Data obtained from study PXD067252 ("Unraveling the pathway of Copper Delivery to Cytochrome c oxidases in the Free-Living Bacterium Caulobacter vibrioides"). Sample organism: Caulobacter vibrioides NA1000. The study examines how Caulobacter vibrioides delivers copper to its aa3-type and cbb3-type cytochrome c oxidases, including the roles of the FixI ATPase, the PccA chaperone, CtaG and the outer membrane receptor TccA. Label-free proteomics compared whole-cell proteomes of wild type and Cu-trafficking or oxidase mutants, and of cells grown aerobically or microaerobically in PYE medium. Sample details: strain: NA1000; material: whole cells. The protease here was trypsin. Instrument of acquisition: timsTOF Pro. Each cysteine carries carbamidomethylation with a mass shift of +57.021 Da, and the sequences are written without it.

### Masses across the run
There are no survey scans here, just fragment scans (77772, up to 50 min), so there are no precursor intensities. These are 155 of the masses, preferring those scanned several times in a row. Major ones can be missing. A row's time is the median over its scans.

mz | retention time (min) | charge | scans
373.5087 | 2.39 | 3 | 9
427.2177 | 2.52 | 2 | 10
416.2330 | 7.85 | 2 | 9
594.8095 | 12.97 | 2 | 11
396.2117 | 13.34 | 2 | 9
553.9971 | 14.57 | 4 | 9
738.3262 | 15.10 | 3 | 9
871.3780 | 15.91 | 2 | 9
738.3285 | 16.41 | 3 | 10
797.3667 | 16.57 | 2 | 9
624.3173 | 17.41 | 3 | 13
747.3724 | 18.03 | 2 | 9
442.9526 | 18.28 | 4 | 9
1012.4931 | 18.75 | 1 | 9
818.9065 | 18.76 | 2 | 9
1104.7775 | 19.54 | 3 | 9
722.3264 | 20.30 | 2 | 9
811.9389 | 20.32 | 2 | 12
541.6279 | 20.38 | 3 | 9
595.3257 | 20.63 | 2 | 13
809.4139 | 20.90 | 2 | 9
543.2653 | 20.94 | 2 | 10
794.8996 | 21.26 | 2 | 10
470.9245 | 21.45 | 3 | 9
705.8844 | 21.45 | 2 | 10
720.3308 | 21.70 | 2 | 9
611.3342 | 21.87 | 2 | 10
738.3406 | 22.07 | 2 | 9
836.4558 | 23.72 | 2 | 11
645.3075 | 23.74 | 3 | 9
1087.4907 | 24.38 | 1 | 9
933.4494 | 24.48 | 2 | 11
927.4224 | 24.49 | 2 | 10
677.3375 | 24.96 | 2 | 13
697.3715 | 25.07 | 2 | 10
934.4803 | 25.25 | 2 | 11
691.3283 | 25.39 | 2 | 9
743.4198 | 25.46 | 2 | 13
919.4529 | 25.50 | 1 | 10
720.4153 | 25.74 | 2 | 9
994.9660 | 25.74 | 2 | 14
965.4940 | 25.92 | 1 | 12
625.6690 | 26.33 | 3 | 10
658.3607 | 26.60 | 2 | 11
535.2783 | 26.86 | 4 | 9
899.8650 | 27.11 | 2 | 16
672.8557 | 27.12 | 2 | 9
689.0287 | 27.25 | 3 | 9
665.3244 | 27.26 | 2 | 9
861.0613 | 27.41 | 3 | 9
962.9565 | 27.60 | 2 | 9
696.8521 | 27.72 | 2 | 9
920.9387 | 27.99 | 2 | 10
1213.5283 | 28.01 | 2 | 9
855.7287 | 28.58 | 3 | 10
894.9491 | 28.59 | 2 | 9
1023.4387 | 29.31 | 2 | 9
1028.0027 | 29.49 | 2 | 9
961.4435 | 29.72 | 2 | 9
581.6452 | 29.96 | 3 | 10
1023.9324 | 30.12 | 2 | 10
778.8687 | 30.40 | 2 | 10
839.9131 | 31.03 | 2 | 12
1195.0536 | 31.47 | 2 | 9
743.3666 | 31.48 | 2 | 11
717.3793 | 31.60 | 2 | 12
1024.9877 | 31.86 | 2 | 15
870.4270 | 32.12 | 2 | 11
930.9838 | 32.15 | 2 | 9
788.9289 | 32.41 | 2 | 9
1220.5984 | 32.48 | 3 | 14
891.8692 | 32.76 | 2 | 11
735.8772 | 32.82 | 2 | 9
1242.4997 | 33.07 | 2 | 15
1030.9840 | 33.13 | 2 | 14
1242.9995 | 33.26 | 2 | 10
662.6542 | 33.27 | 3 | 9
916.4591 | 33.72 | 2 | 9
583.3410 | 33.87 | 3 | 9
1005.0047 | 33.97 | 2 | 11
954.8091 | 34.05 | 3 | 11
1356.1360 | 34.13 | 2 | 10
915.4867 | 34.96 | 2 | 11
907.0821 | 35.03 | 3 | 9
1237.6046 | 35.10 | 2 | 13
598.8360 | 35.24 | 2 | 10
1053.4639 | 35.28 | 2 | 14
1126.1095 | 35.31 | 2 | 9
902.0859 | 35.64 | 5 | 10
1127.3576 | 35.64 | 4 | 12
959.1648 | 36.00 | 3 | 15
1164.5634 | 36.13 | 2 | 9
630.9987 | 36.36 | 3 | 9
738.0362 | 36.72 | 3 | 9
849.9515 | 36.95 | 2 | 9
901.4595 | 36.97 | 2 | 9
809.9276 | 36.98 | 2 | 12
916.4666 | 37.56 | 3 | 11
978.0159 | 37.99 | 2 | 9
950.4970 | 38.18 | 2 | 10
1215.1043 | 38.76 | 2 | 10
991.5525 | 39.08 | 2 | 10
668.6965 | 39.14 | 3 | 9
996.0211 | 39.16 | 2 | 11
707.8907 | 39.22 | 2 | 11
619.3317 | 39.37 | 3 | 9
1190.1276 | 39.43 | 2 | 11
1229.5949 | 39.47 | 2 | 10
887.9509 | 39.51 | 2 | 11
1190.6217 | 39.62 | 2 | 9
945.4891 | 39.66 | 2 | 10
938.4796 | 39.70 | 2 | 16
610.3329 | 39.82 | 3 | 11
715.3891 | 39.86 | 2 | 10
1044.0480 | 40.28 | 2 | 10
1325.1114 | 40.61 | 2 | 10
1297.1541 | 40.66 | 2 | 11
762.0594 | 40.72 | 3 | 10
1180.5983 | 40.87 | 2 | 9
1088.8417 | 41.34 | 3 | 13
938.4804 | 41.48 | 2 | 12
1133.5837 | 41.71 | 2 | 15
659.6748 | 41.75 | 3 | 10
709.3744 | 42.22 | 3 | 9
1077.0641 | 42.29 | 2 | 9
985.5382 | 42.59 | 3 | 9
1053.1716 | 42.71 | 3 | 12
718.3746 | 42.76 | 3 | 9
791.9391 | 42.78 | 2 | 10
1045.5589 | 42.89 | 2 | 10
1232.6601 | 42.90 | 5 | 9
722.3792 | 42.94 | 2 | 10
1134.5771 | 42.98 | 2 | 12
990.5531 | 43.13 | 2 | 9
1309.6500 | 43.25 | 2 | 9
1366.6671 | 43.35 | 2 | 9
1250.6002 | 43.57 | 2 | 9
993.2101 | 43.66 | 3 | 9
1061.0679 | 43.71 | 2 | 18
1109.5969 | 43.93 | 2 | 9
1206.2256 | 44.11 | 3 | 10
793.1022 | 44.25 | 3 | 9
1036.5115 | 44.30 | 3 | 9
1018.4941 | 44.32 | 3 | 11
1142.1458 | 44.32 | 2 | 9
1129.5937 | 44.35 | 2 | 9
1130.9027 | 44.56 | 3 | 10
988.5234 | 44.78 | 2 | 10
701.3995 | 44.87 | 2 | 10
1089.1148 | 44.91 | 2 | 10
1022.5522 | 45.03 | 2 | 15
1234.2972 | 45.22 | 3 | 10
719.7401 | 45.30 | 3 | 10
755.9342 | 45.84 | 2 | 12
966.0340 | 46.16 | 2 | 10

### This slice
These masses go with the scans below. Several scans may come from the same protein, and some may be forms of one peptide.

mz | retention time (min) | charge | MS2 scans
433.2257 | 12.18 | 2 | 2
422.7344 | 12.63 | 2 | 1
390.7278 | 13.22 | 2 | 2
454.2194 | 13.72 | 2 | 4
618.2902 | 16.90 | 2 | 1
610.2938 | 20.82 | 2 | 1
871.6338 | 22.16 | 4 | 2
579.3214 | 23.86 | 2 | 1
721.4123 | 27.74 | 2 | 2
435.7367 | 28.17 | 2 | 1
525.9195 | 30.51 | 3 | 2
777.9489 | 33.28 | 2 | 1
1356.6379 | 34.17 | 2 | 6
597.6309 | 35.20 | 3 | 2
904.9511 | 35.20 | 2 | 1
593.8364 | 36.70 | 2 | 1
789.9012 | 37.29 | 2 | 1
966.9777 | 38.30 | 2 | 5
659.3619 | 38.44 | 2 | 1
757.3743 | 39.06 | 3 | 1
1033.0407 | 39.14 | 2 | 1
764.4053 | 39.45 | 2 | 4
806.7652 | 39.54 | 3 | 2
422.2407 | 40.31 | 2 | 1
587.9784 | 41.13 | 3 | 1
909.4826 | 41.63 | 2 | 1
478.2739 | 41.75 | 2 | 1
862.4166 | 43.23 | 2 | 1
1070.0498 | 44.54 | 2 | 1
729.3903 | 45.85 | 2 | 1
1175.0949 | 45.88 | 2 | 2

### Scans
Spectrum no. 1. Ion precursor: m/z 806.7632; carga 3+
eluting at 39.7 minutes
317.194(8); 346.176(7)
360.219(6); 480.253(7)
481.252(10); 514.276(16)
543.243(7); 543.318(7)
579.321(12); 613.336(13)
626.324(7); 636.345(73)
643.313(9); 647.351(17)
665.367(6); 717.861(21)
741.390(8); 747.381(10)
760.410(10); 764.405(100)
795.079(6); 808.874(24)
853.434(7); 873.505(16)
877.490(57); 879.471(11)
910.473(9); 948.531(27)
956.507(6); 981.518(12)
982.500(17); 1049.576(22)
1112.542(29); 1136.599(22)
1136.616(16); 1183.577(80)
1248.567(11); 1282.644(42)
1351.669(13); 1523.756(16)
Assignments:
317.194 y3 +AAR
480.253 y4 +Y
579.321 y5 +V
636.345 y6 +G
764.405 y7 +Q
877.490 y8 +I
948.531 y9 +A
1049.576 y10 +T
1136.599 y11 +S
665.367 b6
853.434 b8 +ST
910.473 b9 +G
981.518 b10 +A
1112.542 b11 +M
1183.577 b12 +A
1282.644 b13 +V
747.381 y7-17
647.351 b6-18
1351.669 b14-18
1523.756 b16-18
Call: ALELTHSTGAMAVSTAIQGVYAAR (90%)

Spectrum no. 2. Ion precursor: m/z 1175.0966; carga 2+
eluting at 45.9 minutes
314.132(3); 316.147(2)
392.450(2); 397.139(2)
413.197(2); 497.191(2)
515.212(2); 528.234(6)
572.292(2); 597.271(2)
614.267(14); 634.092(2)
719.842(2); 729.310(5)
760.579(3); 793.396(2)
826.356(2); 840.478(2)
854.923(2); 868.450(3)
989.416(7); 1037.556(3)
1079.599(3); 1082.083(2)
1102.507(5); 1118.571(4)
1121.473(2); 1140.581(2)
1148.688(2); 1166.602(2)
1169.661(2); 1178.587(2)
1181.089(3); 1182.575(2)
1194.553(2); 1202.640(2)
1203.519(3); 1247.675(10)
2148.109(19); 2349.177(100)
Assignments:
1037.556 y9
1247.675 y11 +PI
868.450 y15^2
2148.109 y19
515.212 b5
614.267 b6 +V
729.310 b7 +D
826.356 b8 +P
989.416 b9 +Y
1102.507 b10 +L
397.139 b4-17
497.191 b5-18
1166.602 p-17^2
2349.177 p
314.132 internal-PDT
528.234 internal-PDTVD
Call: NSPDTVDPYLPIIMLTGFAER (90%)

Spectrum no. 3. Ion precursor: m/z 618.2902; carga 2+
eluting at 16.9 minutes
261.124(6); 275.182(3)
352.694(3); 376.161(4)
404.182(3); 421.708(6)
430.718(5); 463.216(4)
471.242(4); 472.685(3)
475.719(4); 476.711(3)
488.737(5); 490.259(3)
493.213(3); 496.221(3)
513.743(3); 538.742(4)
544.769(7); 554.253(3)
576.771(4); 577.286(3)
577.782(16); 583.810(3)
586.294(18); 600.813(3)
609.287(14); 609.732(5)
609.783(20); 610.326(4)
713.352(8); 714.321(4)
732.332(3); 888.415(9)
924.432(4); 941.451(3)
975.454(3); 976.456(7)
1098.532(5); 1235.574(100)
Assignments:
713.352 y6
430.718 y7^2 +F
975.454 y8 +D
544.769 y9^2 +L
261.124 b2 +M(ox)L
476.711 b8^2
421.708 y7-18^2
609.287 p-18^2
609.783 p-17^2
1235.574 p
Call: M(ox)LDFDKGEHK (99%)

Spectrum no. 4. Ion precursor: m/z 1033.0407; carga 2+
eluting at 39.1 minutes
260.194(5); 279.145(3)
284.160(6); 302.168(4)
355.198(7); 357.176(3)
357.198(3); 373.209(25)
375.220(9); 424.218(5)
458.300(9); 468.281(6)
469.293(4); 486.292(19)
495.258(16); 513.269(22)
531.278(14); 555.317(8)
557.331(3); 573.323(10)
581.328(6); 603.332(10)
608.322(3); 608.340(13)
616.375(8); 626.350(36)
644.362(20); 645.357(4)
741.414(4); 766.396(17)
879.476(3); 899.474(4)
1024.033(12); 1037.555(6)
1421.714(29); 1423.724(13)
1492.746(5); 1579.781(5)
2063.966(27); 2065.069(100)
Assignments:
260.194 y2 +LK
375.220 y3 +D
603.332 y5 +EV
766.396 y6 +Y
879.476 y7 +L
1037.555 y9 +GT
1421.714 y13
1492.746 y14 +A
1579.781 y15 +S
302.168 b3 +LTS
373.209 b4 +A
486.292 b5 +L
573.323 b6 +S
644.362 b7 +A
741.414 b8 +P
899.474 b10 +TG
284.160 b3-18
355.198 b4-18
468.281 b5-18
555.317 b6-18
626.350 b7-18
458.300 a5
1024.033 p-18^2
2065.069 p
357.176 internal-SAPT
Call: LTSALSAPTGEGTLYEVDLK (99%)

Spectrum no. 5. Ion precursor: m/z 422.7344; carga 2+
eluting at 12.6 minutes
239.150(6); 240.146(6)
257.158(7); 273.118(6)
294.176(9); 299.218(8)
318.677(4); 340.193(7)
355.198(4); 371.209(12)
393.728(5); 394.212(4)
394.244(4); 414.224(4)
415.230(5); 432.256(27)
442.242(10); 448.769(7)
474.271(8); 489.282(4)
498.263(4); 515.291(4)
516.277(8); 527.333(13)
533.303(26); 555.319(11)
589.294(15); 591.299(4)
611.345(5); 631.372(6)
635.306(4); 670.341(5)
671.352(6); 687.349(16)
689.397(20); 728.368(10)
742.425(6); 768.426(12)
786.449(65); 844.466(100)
Assignments:
474.271 y4
589.294 y5 +D
371.209 b3 +VRD
442.242 b4 +A
555.319 b5 +I
670.341 b6 +D
273.118 y2-17
728.368 y6-17
239.150 b2-17
527.333 a5
414.224 p-17^2
844.466 p
Call: VRDAIDR (99%)

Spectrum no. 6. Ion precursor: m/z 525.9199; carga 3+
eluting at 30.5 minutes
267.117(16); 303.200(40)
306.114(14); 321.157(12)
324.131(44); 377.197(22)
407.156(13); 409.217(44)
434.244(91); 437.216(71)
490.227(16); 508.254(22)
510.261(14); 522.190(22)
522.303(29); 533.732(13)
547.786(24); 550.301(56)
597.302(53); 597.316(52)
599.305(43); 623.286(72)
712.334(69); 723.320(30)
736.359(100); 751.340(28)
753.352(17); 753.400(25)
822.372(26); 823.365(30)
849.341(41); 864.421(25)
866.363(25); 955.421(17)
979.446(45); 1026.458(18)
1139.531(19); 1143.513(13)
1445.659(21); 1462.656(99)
Assignments:
303.200 y3 +VGK
434.244 y4 +M
597.302 y5 +Y
712.334 y6 +D
955.421 y8 +DQ
1026.458 y9 +A
1139.531 y10 +L
1462.656 y13 +DAH
437.216 b4
550.301 b5 +L
736.359 b7 +AD
864.421 b8 +Q
979.446 b9 +D
490.227 b9^2
822.372 y7-18
823.365 y7-17
1445.659 y13-17
723.320 y13-17^2
409.217 a4
522.303 a5
324.131 internal-DAH
407.156 internal-QDY
Call: LDAHLADQDYMVGK (99%)

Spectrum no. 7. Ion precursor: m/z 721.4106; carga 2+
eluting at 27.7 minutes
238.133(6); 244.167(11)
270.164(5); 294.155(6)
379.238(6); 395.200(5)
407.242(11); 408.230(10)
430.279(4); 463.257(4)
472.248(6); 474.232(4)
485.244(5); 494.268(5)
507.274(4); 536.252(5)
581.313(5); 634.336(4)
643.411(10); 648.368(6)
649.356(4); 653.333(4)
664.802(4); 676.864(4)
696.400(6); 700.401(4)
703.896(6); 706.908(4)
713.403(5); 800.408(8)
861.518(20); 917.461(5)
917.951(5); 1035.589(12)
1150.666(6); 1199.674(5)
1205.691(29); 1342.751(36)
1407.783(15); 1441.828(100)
Assignments:
244.167 y2 +PK
643.411 y6
861.518 y8 +AF
1035.589 y10 +SS
1205.691 y12 +GL
1342.751 y13 +H
294.155 b3 +VHG
407.242 b4 +L
494.268 b5 +S
581.313 b6 +S
507.274 b10^2
648.368 b13^2 +GKP
634.336 b7-18
1441.828 p
Call: VHGLSSAFLTGKPK (99%)

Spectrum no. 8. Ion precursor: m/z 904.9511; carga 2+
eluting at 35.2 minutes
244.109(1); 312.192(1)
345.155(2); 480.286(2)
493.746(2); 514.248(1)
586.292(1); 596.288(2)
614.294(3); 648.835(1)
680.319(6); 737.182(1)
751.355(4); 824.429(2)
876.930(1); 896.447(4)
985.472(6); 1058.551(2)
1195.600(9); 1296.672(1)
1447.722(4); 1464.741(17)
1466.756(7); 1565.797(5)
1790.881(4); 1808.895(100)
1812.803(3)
Assignments:
680.319 y5
751.355 y6 +A
985.472 y8 +PH
1195.600 y10 +PI
1296.672 y11 +T
648.835 y11^2
1464.741 y13 +PA
1565.797 y14 +T
244.109 b2 +GW
345.155 b3 +T
614.294 b6 +PAT
824.429 b8 +PI
1058.551 b10 +PH
1447.722 y13-17
596.288 b6-18
896.447 p-17^2
1808.895 p
312.192 internal-TPI
480.286 internal-PATPI
Call: GWTPATPIPHAPNYMR (90%)

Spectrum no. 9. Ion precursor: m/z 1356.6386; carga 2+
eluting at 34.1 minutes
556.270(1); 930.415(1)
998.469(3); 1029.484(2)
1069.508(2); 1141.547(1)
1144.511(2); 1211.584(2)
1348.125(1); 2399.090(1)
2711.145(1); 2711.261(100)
Assignments: none made
Call: not identified
Some peaks fit a peptide that may have been co-isolated: VDVNQGTTDVDSPTAAAAGGTMNYVTR/2 at m/z 1356.13, with b5 556.270, b9 930.415, y9 998.469, b10 1029.484, y10 1069.508, b11 1144.511, y12 1211.584

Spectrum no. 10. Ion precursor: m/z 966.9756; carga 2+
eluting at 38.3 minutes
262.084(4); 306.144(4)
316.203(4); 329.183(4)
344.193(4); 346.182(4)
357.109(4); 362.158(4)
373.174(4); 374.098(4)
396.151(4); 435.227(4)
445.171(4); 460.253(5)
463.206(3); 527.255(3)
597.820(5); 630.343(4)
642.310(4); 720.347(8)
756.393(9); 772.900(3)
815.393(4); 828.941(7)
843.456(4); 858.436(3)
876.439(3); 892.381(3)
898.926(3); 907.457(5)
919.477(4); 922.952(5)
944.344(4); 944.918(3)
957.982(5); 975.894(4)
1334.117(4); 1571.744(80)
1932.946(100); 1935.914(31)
Assignments:
362.158 y3 +IDD
463.206 y4 +T
720.347 y6 +KE
1571.744 y15
756.393 b7
344.193 b3-18
957.982 p-18^2
1932.946 p
329.183 internal-SLAG
Call: FTLPPAESLAGEKETIDD (90%)

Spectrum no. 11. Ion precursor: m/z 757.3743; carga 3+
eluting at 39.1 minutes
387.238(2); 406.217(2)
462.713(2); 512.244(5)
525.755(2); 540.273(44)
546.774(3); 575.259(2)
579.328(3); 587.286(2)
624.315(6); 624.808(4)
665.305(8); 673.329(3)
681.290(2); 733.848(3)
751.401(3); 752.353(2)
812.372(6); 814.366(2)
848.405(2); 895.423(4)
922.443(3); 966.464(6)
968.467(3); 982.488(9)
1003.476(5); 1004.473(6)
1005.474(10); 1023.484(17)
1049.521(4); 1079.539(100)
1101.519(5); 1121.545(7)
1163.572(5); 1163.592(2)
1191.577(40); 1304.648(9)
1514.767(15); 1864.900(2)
Assignments:
406.217 y4
665.305 y6 +CV
812.372 y7 +F
982.488 y9 +GL
1079.539 y10 +P
540.273 y10^2
624.315 y12^2 +PA
1304.648 y13 +G
579.328 b6
895.423 b10
966.464 b11 +A
1023.484 b12 +G
512.244 b12^2
1191.577 b14 +PA
673.329 b16^2 +PG
1864.900 b20
968.467 b21^2 +A
1005.474 b12-18
587.286 b14-18^2
1163.572 a14
Call: GALTHVGDGSAGPAPGLFCVAMGK (90%)

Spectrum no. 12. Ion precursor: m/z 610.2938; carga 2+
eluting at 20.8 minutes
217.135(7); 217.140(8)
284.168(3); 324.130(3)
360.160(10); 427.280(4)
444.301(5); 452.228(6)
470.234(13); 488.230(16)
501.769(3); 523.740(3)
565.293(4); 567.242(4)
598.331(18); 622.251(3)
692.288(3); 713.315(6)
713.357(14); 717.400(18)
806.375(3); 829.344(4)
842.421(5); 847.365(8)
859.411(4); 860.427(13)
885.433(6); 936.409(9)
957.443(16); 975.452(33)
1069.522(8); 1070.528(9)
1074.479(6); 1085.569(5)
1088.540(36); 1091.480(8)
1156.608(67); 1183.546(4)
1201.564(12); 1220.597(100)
Assignments:
284.168 y2 +HK
470.234 y4 +GE
598.331 y5 +K
713.357 y6 +D
860.427 y7 +F
975.452 y8 +D
488.230 y8^2
1088.540 y9 +L
360.160 b3 +MLD
622.251 b5 +FD
936.409 b8 +KGE
452.228 y4-18
842.421 y7-18
957.443 y8-18
1070.528 y9-18
217.135 a2
324.130 internal-GEH
Call: MLDFDKGEHK (99%)

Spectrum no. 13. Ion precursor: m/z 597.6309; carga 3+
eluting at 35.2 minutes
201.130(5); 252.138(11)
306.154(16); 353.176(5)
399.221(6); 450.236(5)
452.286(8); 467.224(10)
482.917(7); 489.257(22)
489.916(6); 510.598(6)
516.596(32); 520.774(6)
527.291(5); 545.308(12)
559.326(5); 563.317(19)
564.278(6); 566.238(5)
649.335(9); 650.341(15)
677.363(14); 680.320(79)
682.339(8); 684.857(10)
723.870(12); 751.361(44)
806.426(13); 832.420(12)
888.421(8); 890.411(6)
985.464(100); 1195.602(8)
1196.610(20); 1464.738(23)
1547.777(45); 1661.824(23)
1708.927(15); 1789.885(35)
Against scan 8, the neutral mass is about 18.02 Da lighter. Recurring here: scan 8's y5, y6, y8 and y10. Shifted by that mass: that scan's b8 to 806.426, y14 to 1547.777.
Assignments:
306.154 y2 +MR
680.320 y5 +PNY
751.361 y6 +A
888.421 y7 +H
985.464 y8 +P
1195.602 y10 +PI
723.870 y13^2 +PAT(-h2o)
482.917 y13^3
1547.777 y14 +T
516.596 y14^3
806.426 b8
520.774 b10^2 +PH
566.238 y4-17
559.326 internal-PAT(-h2o)PIP
Call: GWTPAT(-h2o)PIPHAPNYMR (75%) or GWT(-h2o)PATPIPHAPNYMR (10%) or anything else (15%)
These differ only in where the modification sits.

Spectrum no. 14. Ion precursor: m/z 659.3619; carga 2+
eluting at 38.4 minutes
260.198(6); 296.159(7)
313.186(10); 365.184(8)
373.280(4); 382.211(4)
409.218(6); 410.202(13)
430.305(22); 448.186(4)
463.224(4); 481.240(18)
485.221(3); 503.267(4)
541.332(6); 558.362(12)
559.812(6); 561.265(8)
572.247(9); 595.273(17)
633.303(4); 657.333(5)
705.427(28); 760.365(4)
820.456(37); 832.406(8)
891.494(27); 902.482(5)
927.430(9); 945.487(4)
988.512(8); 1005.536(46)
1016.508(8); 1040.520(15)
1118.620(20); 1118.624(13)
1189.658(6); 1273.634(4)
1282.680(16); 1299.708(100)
Assignments:
260.198 y2 +IK
373.280 y3 +L
430.305 y4 +G
558.362 y5 +Q
705.427 y6 +F
820.456 y7 +D
891.494 y8 +A
1005.536 y9 +N
503.267 y9^2
1118.620 y10 +L
559.812 y10^2
1189.658 y11 +A
313.186 b3 +QAL
760.365 b7
541.332 y5-17
988.512 y9-17
296.159 b3-17
409.218 b4-18
410.202 b4-17
481.240 b5-17
595.273 b6-18
927.430 b9-18
1040.520 b10-18
448.186 internal-NADF
Call: QALNADFQGLIK (99%)

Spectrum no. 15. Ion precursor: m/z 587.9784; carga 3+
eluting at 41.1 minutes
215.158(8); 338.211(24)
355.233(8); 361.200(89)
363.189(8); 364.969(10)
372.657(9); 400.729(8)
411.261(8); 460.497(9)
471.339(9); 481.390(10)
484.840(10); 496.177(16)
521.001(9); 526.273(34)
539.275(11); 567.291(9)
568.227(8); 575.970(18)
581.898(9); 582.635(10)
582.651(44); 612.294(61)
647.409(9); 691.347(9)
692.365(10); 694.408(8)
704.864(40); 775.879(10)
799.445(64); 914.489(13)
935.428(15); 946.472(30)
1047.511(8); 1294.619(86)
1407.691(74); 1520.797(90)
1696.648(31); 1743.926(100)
Assignments:
361.200 y2 +WR
799.445 y6
914.489 y7 +D
526.273 y8^2 +H
612.294 y10^2 +GD
1294.619 y11 +A
1407.691 y12 +L
1520.797 y13 +I
355.233 b3 +QLI
338.211 b3-17
946.472 b9-17
692.365 b13-18^2
Call: QLILAGDHDPLIDWR (99%)

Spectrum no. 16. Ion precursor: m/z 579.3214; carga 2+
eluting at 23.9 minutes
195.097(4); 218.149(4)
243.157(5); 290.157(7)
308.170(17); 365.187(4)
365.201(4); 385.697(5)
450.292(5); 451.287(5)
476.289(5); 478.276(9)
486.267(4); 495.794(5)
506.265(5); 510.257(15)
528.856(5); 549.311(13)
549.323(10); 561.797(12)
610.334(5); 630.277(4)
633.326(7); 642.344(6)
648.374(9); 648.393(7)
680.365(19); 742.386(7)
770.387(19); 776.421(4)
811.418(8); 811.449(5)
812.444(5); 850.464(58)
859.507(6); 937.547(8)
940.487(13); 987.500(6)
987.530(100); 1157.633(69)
Assignments:
218.149 y2 +AK
510.257 y4 +YE
680.365 y6 +AV
850.464 y8 +GL
987.530 y9 +H
308.170 b3 +AVH
365.187 b4 +G
478.276 b5 +L
549.311 b6 +A
648.374 b7 +V
811.449 b8 +Y
940.487 b9 +E
506.265 b10^2 +A
776.421 y7-17
290.157 b3-18
1157.633 p
Call: AVHGLAVYEAK (99%)

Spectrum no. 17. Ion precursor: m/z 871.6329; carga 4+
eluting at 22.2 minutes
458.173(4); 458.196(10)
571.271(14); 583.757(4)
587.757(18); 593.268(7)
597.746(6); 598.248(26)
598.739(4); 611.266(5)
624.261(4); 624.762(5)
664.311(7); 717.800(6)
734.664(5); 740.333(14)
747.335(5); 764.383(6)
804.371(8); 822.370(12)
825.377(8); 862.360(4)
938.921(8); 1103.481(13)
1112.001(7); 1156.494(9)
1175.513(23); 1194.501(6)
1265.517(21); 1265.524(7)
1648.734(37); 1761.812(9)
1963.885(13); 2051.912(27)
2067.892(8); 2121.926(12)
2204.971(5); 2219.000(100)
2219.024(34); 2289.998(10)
Assignments:
1648.734 y16
1761.812 y17 +I
938.921 y18^2 +D
1963.885 y19 +S
2121.926 y21 +AS
2219.000 y22 +P
740.333 y22^3
2289.998 y23 +A
593.268 b6
664.311 b7 +A
822.370 b9 +SA
1194.501 b12 +PDC
597.746 b12^2
1265.524 b13 +A
804.371 b9-18
624.261 b13-18^2
571.271 internal-PASSDI
624.762 b13-18^2 13C
Call: ASEAPHASAPDCAPASSDIPQQDGGSTN(deam)GHGHDLK (50%) or ASEAPHASAPDCAPASSDIPQ(deam)QDGGSTNGHGHDLK (10%) or ASEAPHASAPDCAPASSDIPQQ(deam)DGGSTNGHGHDLK (10%) or anything else (30%)
These differ only in where the modification sits.

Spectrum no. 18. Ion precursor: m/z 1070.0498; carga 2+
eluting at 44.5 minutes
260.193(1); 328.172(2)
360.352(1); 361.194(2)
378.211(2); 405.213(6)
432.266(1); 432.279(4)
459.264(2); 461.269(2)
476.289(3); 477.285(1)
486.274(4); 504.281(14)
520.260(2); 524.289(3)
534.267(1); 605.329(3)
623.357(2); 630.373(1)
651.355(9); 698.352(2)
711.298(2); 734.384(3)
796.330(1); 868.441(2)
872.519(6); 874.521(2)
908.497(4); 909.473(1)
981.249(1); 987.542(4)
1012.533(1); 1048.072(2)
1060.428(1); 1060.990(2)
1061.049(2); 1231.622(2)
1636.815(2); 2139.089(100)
Assignments:
260.193 y2 +LK
432.279 y4 +AT
872.519 y8
987.542 y9 +D
1231.622 y11 +ED
405.213 b4
504.281 b5 +V
651.355 b6 +F
908.497 b9 +TGV
486.274 b5-18
734.384 b7-18
476.289 a5
623.357 a6
1061.049 p-18^2
2139.089 p
Call: FGSLVFTGVEDDPETLATLK (90%)

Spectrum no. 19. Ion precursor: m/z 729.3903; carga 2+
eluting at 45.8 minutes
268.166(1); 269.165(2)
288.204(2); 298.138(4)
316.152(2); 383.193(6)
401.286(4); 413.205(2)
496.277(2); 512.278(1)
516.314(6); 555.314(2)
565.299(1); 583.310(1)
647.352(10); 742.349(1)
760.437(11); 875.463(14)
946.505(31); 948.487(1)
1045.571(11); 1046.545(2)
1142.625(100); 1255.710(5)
Assignments:
288.204 y2 +LR
401.286 y3 +I
516.314 y4 +D
647.352 y5 +M
760.437 y6 +L
875.463 y7 +D
946.505 y8 +A
1045.571 y9 +V
1142.625 y10 +P
1255.710 y11 +L
316.152 b3 +DSL
413.205 b4 +P
512.278 b5 +V
583.310 b6 +A
298.138 b3-18
565.299 b6-18
555.314 a6
268.166 internal-PVA
383.193 internal-PVAD
496.277 internal-PVADL
Call: DSLPVADLMDILR (99%)

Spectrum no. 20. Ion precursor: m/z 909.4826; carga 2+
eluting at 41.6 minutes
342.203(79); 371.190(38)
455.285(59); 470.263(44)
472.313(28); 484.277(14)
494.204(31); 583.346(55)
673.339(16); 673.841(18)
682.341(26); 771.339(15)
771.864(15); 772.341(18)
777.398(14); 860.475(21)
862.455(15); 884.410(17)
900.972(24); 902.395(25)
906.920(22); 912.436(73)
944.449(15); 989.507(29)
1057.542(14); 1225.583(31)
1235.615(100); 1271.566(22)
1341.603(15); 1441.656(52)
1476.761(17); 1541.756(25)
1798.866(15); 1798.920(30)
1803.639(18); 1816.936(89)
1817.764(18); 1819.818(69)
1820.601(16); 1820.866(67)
Assignments:
1235.615 y10
682.341 y11^2 +Q
1476.761 y12 +I
342.203 b3 +VIE
455.285 b4 +I
583.346 b5 +Q
673.339 y11-18^2
900.972 p-17^2
371.190 internal-EIQ
484.277 internal-IEIQ
673.841 y11-18^2 13C
Call: VIEIQPTNFTSQWVR (60%) or anything else (40%)

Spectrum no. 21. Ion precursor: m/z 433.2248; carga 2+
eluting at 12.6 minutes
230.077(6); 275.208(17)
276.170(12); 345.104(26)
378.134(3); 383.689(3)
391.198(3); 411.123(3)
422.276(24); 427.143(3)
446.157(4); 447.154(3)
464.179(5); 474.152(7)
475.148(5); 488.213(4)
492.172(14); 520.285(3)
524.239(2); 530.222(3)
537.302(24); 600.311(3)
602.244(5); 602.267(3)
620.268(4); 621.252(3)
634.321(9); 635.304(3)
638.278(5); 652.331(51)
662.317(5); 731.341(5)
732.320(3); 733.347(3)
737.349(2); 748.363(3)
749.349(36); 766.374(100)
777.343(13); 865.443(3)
Assignments:
275.208 y2 +KK
422.276 y3 +F
537.302 y4 +D
652.331 y5 +D
766.374 y6 +N
383.689 y6^2
634.321 y5-18
635.304 y5-17
748.363 y6-18
749.349 y6-17
427.143 b4-17
865.443 p
230.077 internal-ND
276.170 internal-FK
345.104 internal-NDD
391.198 internal-DFK
492.172 internal-NDDF
Call: VNDDFKK (99%)

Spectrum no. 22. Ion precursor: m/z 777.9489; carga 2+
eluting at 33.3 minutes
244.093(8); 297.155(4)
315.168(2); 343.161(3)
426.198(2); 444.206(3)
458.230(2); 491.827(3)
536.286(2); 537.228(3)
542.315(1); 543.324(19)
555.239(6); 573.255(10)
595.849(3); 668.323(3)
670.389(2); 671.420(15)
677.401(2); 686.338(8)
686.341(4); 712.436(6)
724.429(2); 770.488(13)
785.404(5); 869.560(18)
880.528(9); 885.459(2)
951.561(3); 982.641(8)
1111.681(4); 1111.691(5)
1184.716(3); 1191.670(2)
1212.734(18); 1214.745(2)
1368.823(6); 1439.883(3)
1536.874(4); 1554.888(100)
Assignments:
543.324 y5
671.420 y6 +K
770.488 y7 +V
869.560 y8 +V
982.641 y9 +I
491.827 y9^2
1111.681 y10 +E
1212.734 y11 +T
1368.823 y13 +GV
244.093 b3 +DAG
343.161 b4 +V
444.206 b5 +T
573.255 b6 +E
686.338 b7 +I
785.404 b8 +V
426.198 b5-18
555.239 b6-18
668.323 b7-18
1191.670 b12-17
595.849 b12-18^2
315.168 a4
1554.888 p
Call: DAGVTEIVVKPVTAR (99%)

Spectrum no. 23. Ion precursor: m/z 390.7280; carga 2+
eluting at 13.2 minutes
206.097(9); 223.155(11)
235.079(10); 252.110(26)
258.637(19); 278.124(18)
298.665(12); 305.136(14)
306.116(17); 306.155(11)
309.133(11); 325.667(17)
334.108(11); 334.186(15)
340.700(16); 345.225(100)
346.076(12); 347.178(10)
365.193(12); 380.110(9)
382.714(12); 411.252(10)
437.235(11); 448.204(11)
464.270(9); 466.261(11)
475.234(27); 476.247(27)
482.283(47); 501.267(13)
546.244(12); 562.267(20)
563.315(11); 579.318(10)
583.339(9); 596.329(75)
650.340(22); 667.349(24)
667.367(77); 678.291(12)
Assignments:
345.225 y3 +LGR
482.283 y4 +H
596.329 y5 +N
298.665 y5^2
667.367 y6 +A
334.186 y6^2
650.340 y6-17
325.667 y6-17^2
252.110 internal-NH
365.193 internal-NHL
Call: IANHLGR (98%)

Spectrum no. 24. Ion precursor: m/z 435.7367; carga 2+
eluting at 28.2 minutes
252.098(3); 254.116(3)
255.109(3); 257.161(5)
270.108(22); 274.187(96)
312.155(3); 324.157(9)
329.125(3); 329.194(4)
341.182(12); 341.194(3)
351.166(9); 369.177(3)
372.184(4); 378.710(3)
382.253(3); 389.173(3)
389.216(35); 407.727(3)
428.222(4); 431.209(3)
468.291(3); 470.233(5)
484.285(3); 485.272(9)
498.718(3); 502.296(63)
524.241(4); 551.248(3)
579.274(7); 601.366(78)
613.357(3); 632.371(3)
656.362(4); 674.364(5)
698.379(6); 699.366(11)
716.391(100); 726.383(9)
Assignments:
274.187 y2 +VR
389.216 y3 +D
502.296 y4 +L
369.177 b4
257.161 y2-17
372.184 y3-17
484.285 y4-18
485.272 y4-17
351.166 b4-18
579.274 b6-18
341.182 a4
Call: AAPELDVR (90%)

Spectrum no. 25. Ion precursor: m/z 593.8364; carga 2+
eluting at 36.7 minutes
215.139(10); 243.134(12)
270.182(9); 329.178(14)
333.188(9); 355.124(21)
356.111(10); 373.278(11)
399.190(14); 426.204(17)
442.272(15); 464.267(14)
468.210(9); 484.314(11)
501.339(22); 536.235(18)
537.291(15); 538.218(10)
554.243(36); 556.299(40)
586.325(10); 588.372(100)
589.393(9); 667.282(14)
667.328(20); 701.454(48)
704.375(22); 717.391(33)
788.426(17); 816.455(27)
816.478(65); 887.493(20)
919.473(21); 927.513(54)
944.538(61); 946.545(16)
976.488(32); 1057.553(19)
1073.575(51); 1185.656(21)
Assignments:
373.278 y3 +LIK
501.339 y4 +Q
588.372 y5 +S
701.454 y6 +L
816.478 y7 +D
944.538 y8 +Q
1073.575 y9 +E
537.291 y9^2
243.134 b2 +LE
484.314 y4-17
927.513 y8-17
464.267 y8-17^2
468.210 b4-18
215.139 a2
329.178 internal-LSQ
Call: LEQDLSQLIK (99%)
Further peaks fit a co-eluting peptide: VIGMAGVLDSAR/2 at m/z 594.82, with b3 270.182, y3 333.188, y7 717.391, y8 788.426, y10 976.488

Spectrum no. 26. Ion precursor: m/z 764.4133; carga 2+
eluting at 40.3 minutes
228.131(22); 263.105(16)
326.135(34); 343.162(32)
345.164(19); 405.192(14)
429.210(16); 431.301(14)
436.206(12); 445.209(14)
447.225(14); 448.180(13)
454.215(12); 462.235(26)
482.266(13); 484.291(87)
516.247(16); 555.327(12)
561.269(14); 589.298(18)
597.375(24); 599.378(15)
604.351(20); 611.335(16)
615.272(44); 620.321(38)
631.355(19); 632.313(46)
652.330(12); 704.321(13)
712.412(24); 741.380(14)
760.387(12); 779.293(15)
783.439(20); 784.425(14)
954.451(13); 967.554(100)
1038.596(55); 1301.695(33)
Assignments:
484.291 y4
597.375 y5 +I
712.412 y6 +D
783.439 y7 +A
967.554 y9 +AI
1038.596 y10 +A
228.131 b2 +NL
343.162 b3 +D
561.269 b5 +FA
632.313 b6 +A
326.135 b3-17
615.272 b6-17
263.105 internal-DF
447.225 internal-LDFA
Call: NLDFAAIADIHSIK (99%)

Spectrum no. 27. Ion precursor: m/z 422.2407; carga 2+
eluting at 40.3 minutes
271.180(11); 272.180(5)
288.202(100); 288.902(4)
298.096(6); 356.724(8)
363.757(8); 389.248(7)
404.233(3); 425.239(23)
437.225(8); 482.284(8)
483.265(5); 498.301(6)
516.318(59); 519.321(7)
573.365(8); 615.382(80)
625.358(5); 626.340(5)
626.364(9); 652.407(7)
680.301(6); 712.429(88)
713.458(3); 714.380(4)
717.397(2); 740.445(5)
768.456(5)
Assignments:
288.202 y2 +LR
516.318 y4 +ID
615.382 y5 +V
712.429 y6 +P
356.724 y6^2
271.180 y2-17
498.301 y4-18
425.239 internal-PVID
Call: MPVIDLR (95%)

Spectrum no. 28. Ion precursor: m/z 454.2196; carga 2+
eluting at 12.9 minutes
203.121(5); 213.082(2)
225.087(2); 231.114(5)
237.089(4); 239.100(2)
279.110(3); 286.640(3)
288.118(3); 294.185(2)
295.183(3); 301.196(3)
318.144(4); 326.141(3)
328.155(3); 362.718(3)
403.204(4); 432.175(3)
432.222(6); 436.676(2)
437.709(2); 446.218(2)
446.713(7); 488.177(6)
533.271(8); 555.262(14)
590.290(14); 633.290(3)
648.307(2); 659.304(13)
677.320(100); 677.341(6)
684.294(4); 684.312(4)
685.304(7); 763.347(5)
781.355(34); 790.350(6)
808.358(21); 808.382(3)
Assignments:
432.222 y4
533.271 y5 +T
590.290 y6 +G
677.320 y7 +S
808.358 y8 +M
231.114 b2 +VM
318.144 b3 +S
286.640 y6-18^2
659.304 y7-18
790.350 y8-18
203.121 a2
288.118 internal-TAD
Call: VMSGTADAR (99%)

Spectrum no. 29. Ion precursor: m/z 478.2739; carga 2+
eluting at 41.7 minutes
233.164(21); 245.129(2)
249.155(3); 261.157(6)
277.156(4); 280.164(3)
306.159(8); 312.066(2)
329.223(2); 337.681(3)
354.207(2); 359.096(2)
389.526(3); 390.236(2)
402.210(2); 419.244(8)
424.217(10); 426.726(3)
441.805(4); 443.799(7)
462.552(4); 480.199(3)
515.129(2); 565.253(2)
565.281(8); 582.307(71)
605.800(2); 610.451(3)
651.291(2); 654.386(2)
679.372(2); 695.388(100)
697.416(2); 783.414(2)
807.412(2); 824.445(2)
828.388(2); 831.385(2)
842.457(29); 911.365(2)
Assignments:
306.159 y2 +MR
419.244 y3 +L
582.307 y4 +Y
695.388 y5 +I
842.457 y6 +F
261.157 b2 +LF
402.210 y3-17
565.281 y4-17
233.164 a2
245.129 internal-LM
277.156 internal-IY
390.236 internal-IYL
Call: LFIYLMR (99%)

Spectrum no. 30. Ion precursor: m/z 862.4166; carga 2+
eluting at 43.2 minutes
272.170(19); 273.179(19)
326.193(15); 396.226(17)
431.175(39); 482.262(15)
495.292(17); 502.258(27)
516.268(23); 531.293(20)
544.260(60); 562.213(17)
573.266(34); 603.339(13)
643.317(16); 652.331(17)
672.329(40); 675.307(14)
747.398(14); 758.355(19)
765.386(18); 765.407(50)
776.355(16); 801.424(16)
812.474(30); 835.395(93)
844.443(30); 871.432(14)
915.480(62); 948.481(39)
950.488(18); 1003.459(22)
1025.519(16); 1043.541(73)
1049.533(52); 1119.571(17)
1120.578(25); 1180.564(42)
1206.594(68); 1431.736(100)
Assignments:
272.170 y2 +PR
573.266 y5 +ADD
672.329 y6 +V
835.395 y7 +Y
948.481 y8 +L
1049.533 y9 +T
1180.564 y10 +M
431.175 b4
544.260 b5 +L
675.307 b6 +M
776.355 b7 +T
516.268 y9-18^2
871.432 b8-18
Call: SDLDLMTLYVADDPR (99%)
Further peaks fit a co-eluting peptide: KGLSDETLAQYPLAGGVFAVPVDVAGQPQHEVR/4 at m/z 862.95, with b8 844.443, b9 915.480, b10 1043.541, b11 1206.594, y13 1431.736

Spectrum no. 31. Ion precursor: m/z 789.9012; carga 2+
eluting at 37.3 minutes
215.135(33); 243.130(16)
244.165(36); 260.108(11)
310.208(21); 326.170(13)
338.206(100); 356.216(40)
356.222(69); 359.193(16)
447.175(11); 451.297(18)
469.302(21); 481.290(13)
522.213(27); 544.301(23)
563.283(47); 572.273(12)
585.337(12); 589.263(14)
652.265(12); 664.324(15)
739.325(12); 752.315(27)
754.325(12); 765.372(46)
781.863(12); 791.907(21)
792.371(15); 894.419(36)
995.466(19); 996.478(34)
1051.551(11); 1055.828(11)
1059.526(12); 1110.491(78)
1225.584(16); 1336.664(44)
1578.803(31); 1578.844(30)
Assignments:
244.165 y2 +PK
359.193 y3 +D
563.283 y5 +GF
664.324 y6 +T
765.372 y7 +T
894.419 y8 +E
995.466 y9 +T
1110.491 y10 +D
1336.664 y12 +IL
243.130 b2 +EI
356.216 b3 +I
469.302 b4 +L
338.206 b3-18
451.297 b4-18
215.135 a2
Call: EIILDTETTGFDPK (99%)

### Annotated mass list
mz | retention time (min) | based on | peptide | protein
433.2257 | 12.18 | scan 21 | VNDDFKK | kup
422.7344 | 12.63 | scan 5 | VRDAIDR | fixL
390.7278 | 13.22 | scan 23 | IANHLGR | glnE
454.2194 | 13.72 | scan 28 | VMSGTADAR | glnE
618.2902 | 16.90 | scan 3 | M(ox)LDFDKGEHK | Glutathione S-transferase (A0A0H3C8D0)
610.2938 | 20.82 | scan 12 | MLDFDKGEHK | Glutathione S-transferase (A0A0H3C8D0)
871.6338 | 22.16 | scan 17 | ASEAPHASAPDCAPASSDIPQQDGGSTN(deam)GHGHDLK (uncertain) | kup, if the peptide is right
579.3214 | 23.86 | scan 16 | AVHGLAVYEAK | CopY/TcrY-family transcriptional regulator (A0A0H3CCU4)
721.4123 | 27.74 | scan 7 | VHGLSSAFLTGKPK | dnaQ
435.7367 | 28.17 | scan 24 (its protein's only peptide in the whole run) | AAPELDVR | ATP-dependent acyl-CoA ligase (A0A258CPP3) (rests on one peptide)
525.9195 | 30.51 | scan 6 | LDAHLADQDYMVGK | Glutathione S-transferase (A0A0H3C8D0)
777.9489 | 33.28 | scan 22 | DAGVTEIVVKPVTAR | cleC
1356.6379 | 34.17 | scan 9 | unknown | -
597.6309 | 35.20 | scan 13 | GWTPAT(-h2o)PIPHAPNYMR (site uncertain) | Chemotaxis protein cheW (A0A0H3C4M8)
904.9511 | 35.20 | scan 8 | GWTPATPIPHAPNYMR | Chemotaxis protein cheW (A0A0H3C4M8)
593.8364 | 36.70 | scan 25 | LEQDLSQLIK | glnE
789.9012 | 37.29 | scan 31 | EIILDTETTGFDPK | dnaQ
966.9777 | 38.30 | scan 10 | FTLPPAESLAGEKETIDD | fixL
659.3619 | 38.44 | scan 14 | QALNADFQGLIK | fljJ
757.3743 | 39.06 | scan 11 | GALTHVGDGSAGPAPGLFCVAMGK | glnE
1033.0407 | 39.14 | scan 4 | LTSALSAPTGEGTLYEVDLK | glnE
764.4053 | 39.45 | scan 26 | NLDFAAIADIHSIK | glnE
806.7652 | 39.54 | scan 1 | ALELTHSTGAMAVSTAIQGVYAAR | dnaQ
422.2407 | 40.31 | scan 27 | MPVIDLR | Chemotaxis protein cheW (A0A0H3C4M8)
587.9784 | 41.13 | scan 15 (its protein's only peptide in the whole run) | QLILAGDHDPLIDWR | Dioxygenase (A0A0H3CAM4) (rests on one peptide)
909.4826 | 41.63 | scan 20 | VIEIQPTNFTSQWVR (uncertain) | Capsular polysaccharide biosynthesis protein (A0A0H3C935), if the peptide is right
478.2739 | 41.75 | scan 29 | LFIYLMR | kup
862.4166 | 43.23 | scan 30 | SDLDLMTLYVADDPR | glnE
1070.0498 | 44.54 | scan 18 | FGSLVFTGVEDDPETLATLK | glnE
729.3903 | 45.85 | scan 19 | DSLPVADLMDILR | kup
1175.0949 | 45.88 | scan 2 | NSPDTVDPYLPIIMLTGFAER | cleC

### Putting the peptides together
- Scans 1, 7 and 31: 3 peptides of DNA polymerase III subunit epsilon (dnaQ, A0A0H3C3K6). These scans cover residues 4-17, 57-70 and 174-197 of its 237 residues.
- Scans 2 and 22: 2 peptides of Single domain receiver protein CleC (cleC, A0A0H3CBT5). These scans cover residues 76-96 and 104-118 of its 172 residues.
- Scans 3, 6 and 12: 2 peptides of Glutathione S-transferase (CCNA_01602, A0A0H3C8D0). These scans cover residues 31-40 and 142-155 of its 212 residues.
- Scans 4, 11, 18, 23, 25, 26, 28 and 30: 8 peptides of Bifunctional glutamine synthetase adenylyltransferase/adenylyl-removing enzyme (glnE, Q9A4S7). These scans cover residues 181-204, 242-248, 326-339, 488-507, 660-668, 721-735, 756-775 and 924-933 of its 986 residues.
- Scans 5 and 10: 2 peptides of Sensor protein FixL (fixL, A0A0H3C7U2). These scans cover residues 301-307 and 478-495 of its 495 residues.
- Scans 8, 13 and 27: 2 peptides of Chemotaxis protein cheW (CCNA_00803, A0A0H3C4M8). These scans cover residues 34-49 and 59-65 of its 151 residues.
- Scans 19, 21 and 29: 3 peptides of Probable potassium transport system protein Kup (kup, B8GXM1). These scans cover residues 497-509, 572-578 and 634-640 of its 665 residues. Scan 17 may belong here too.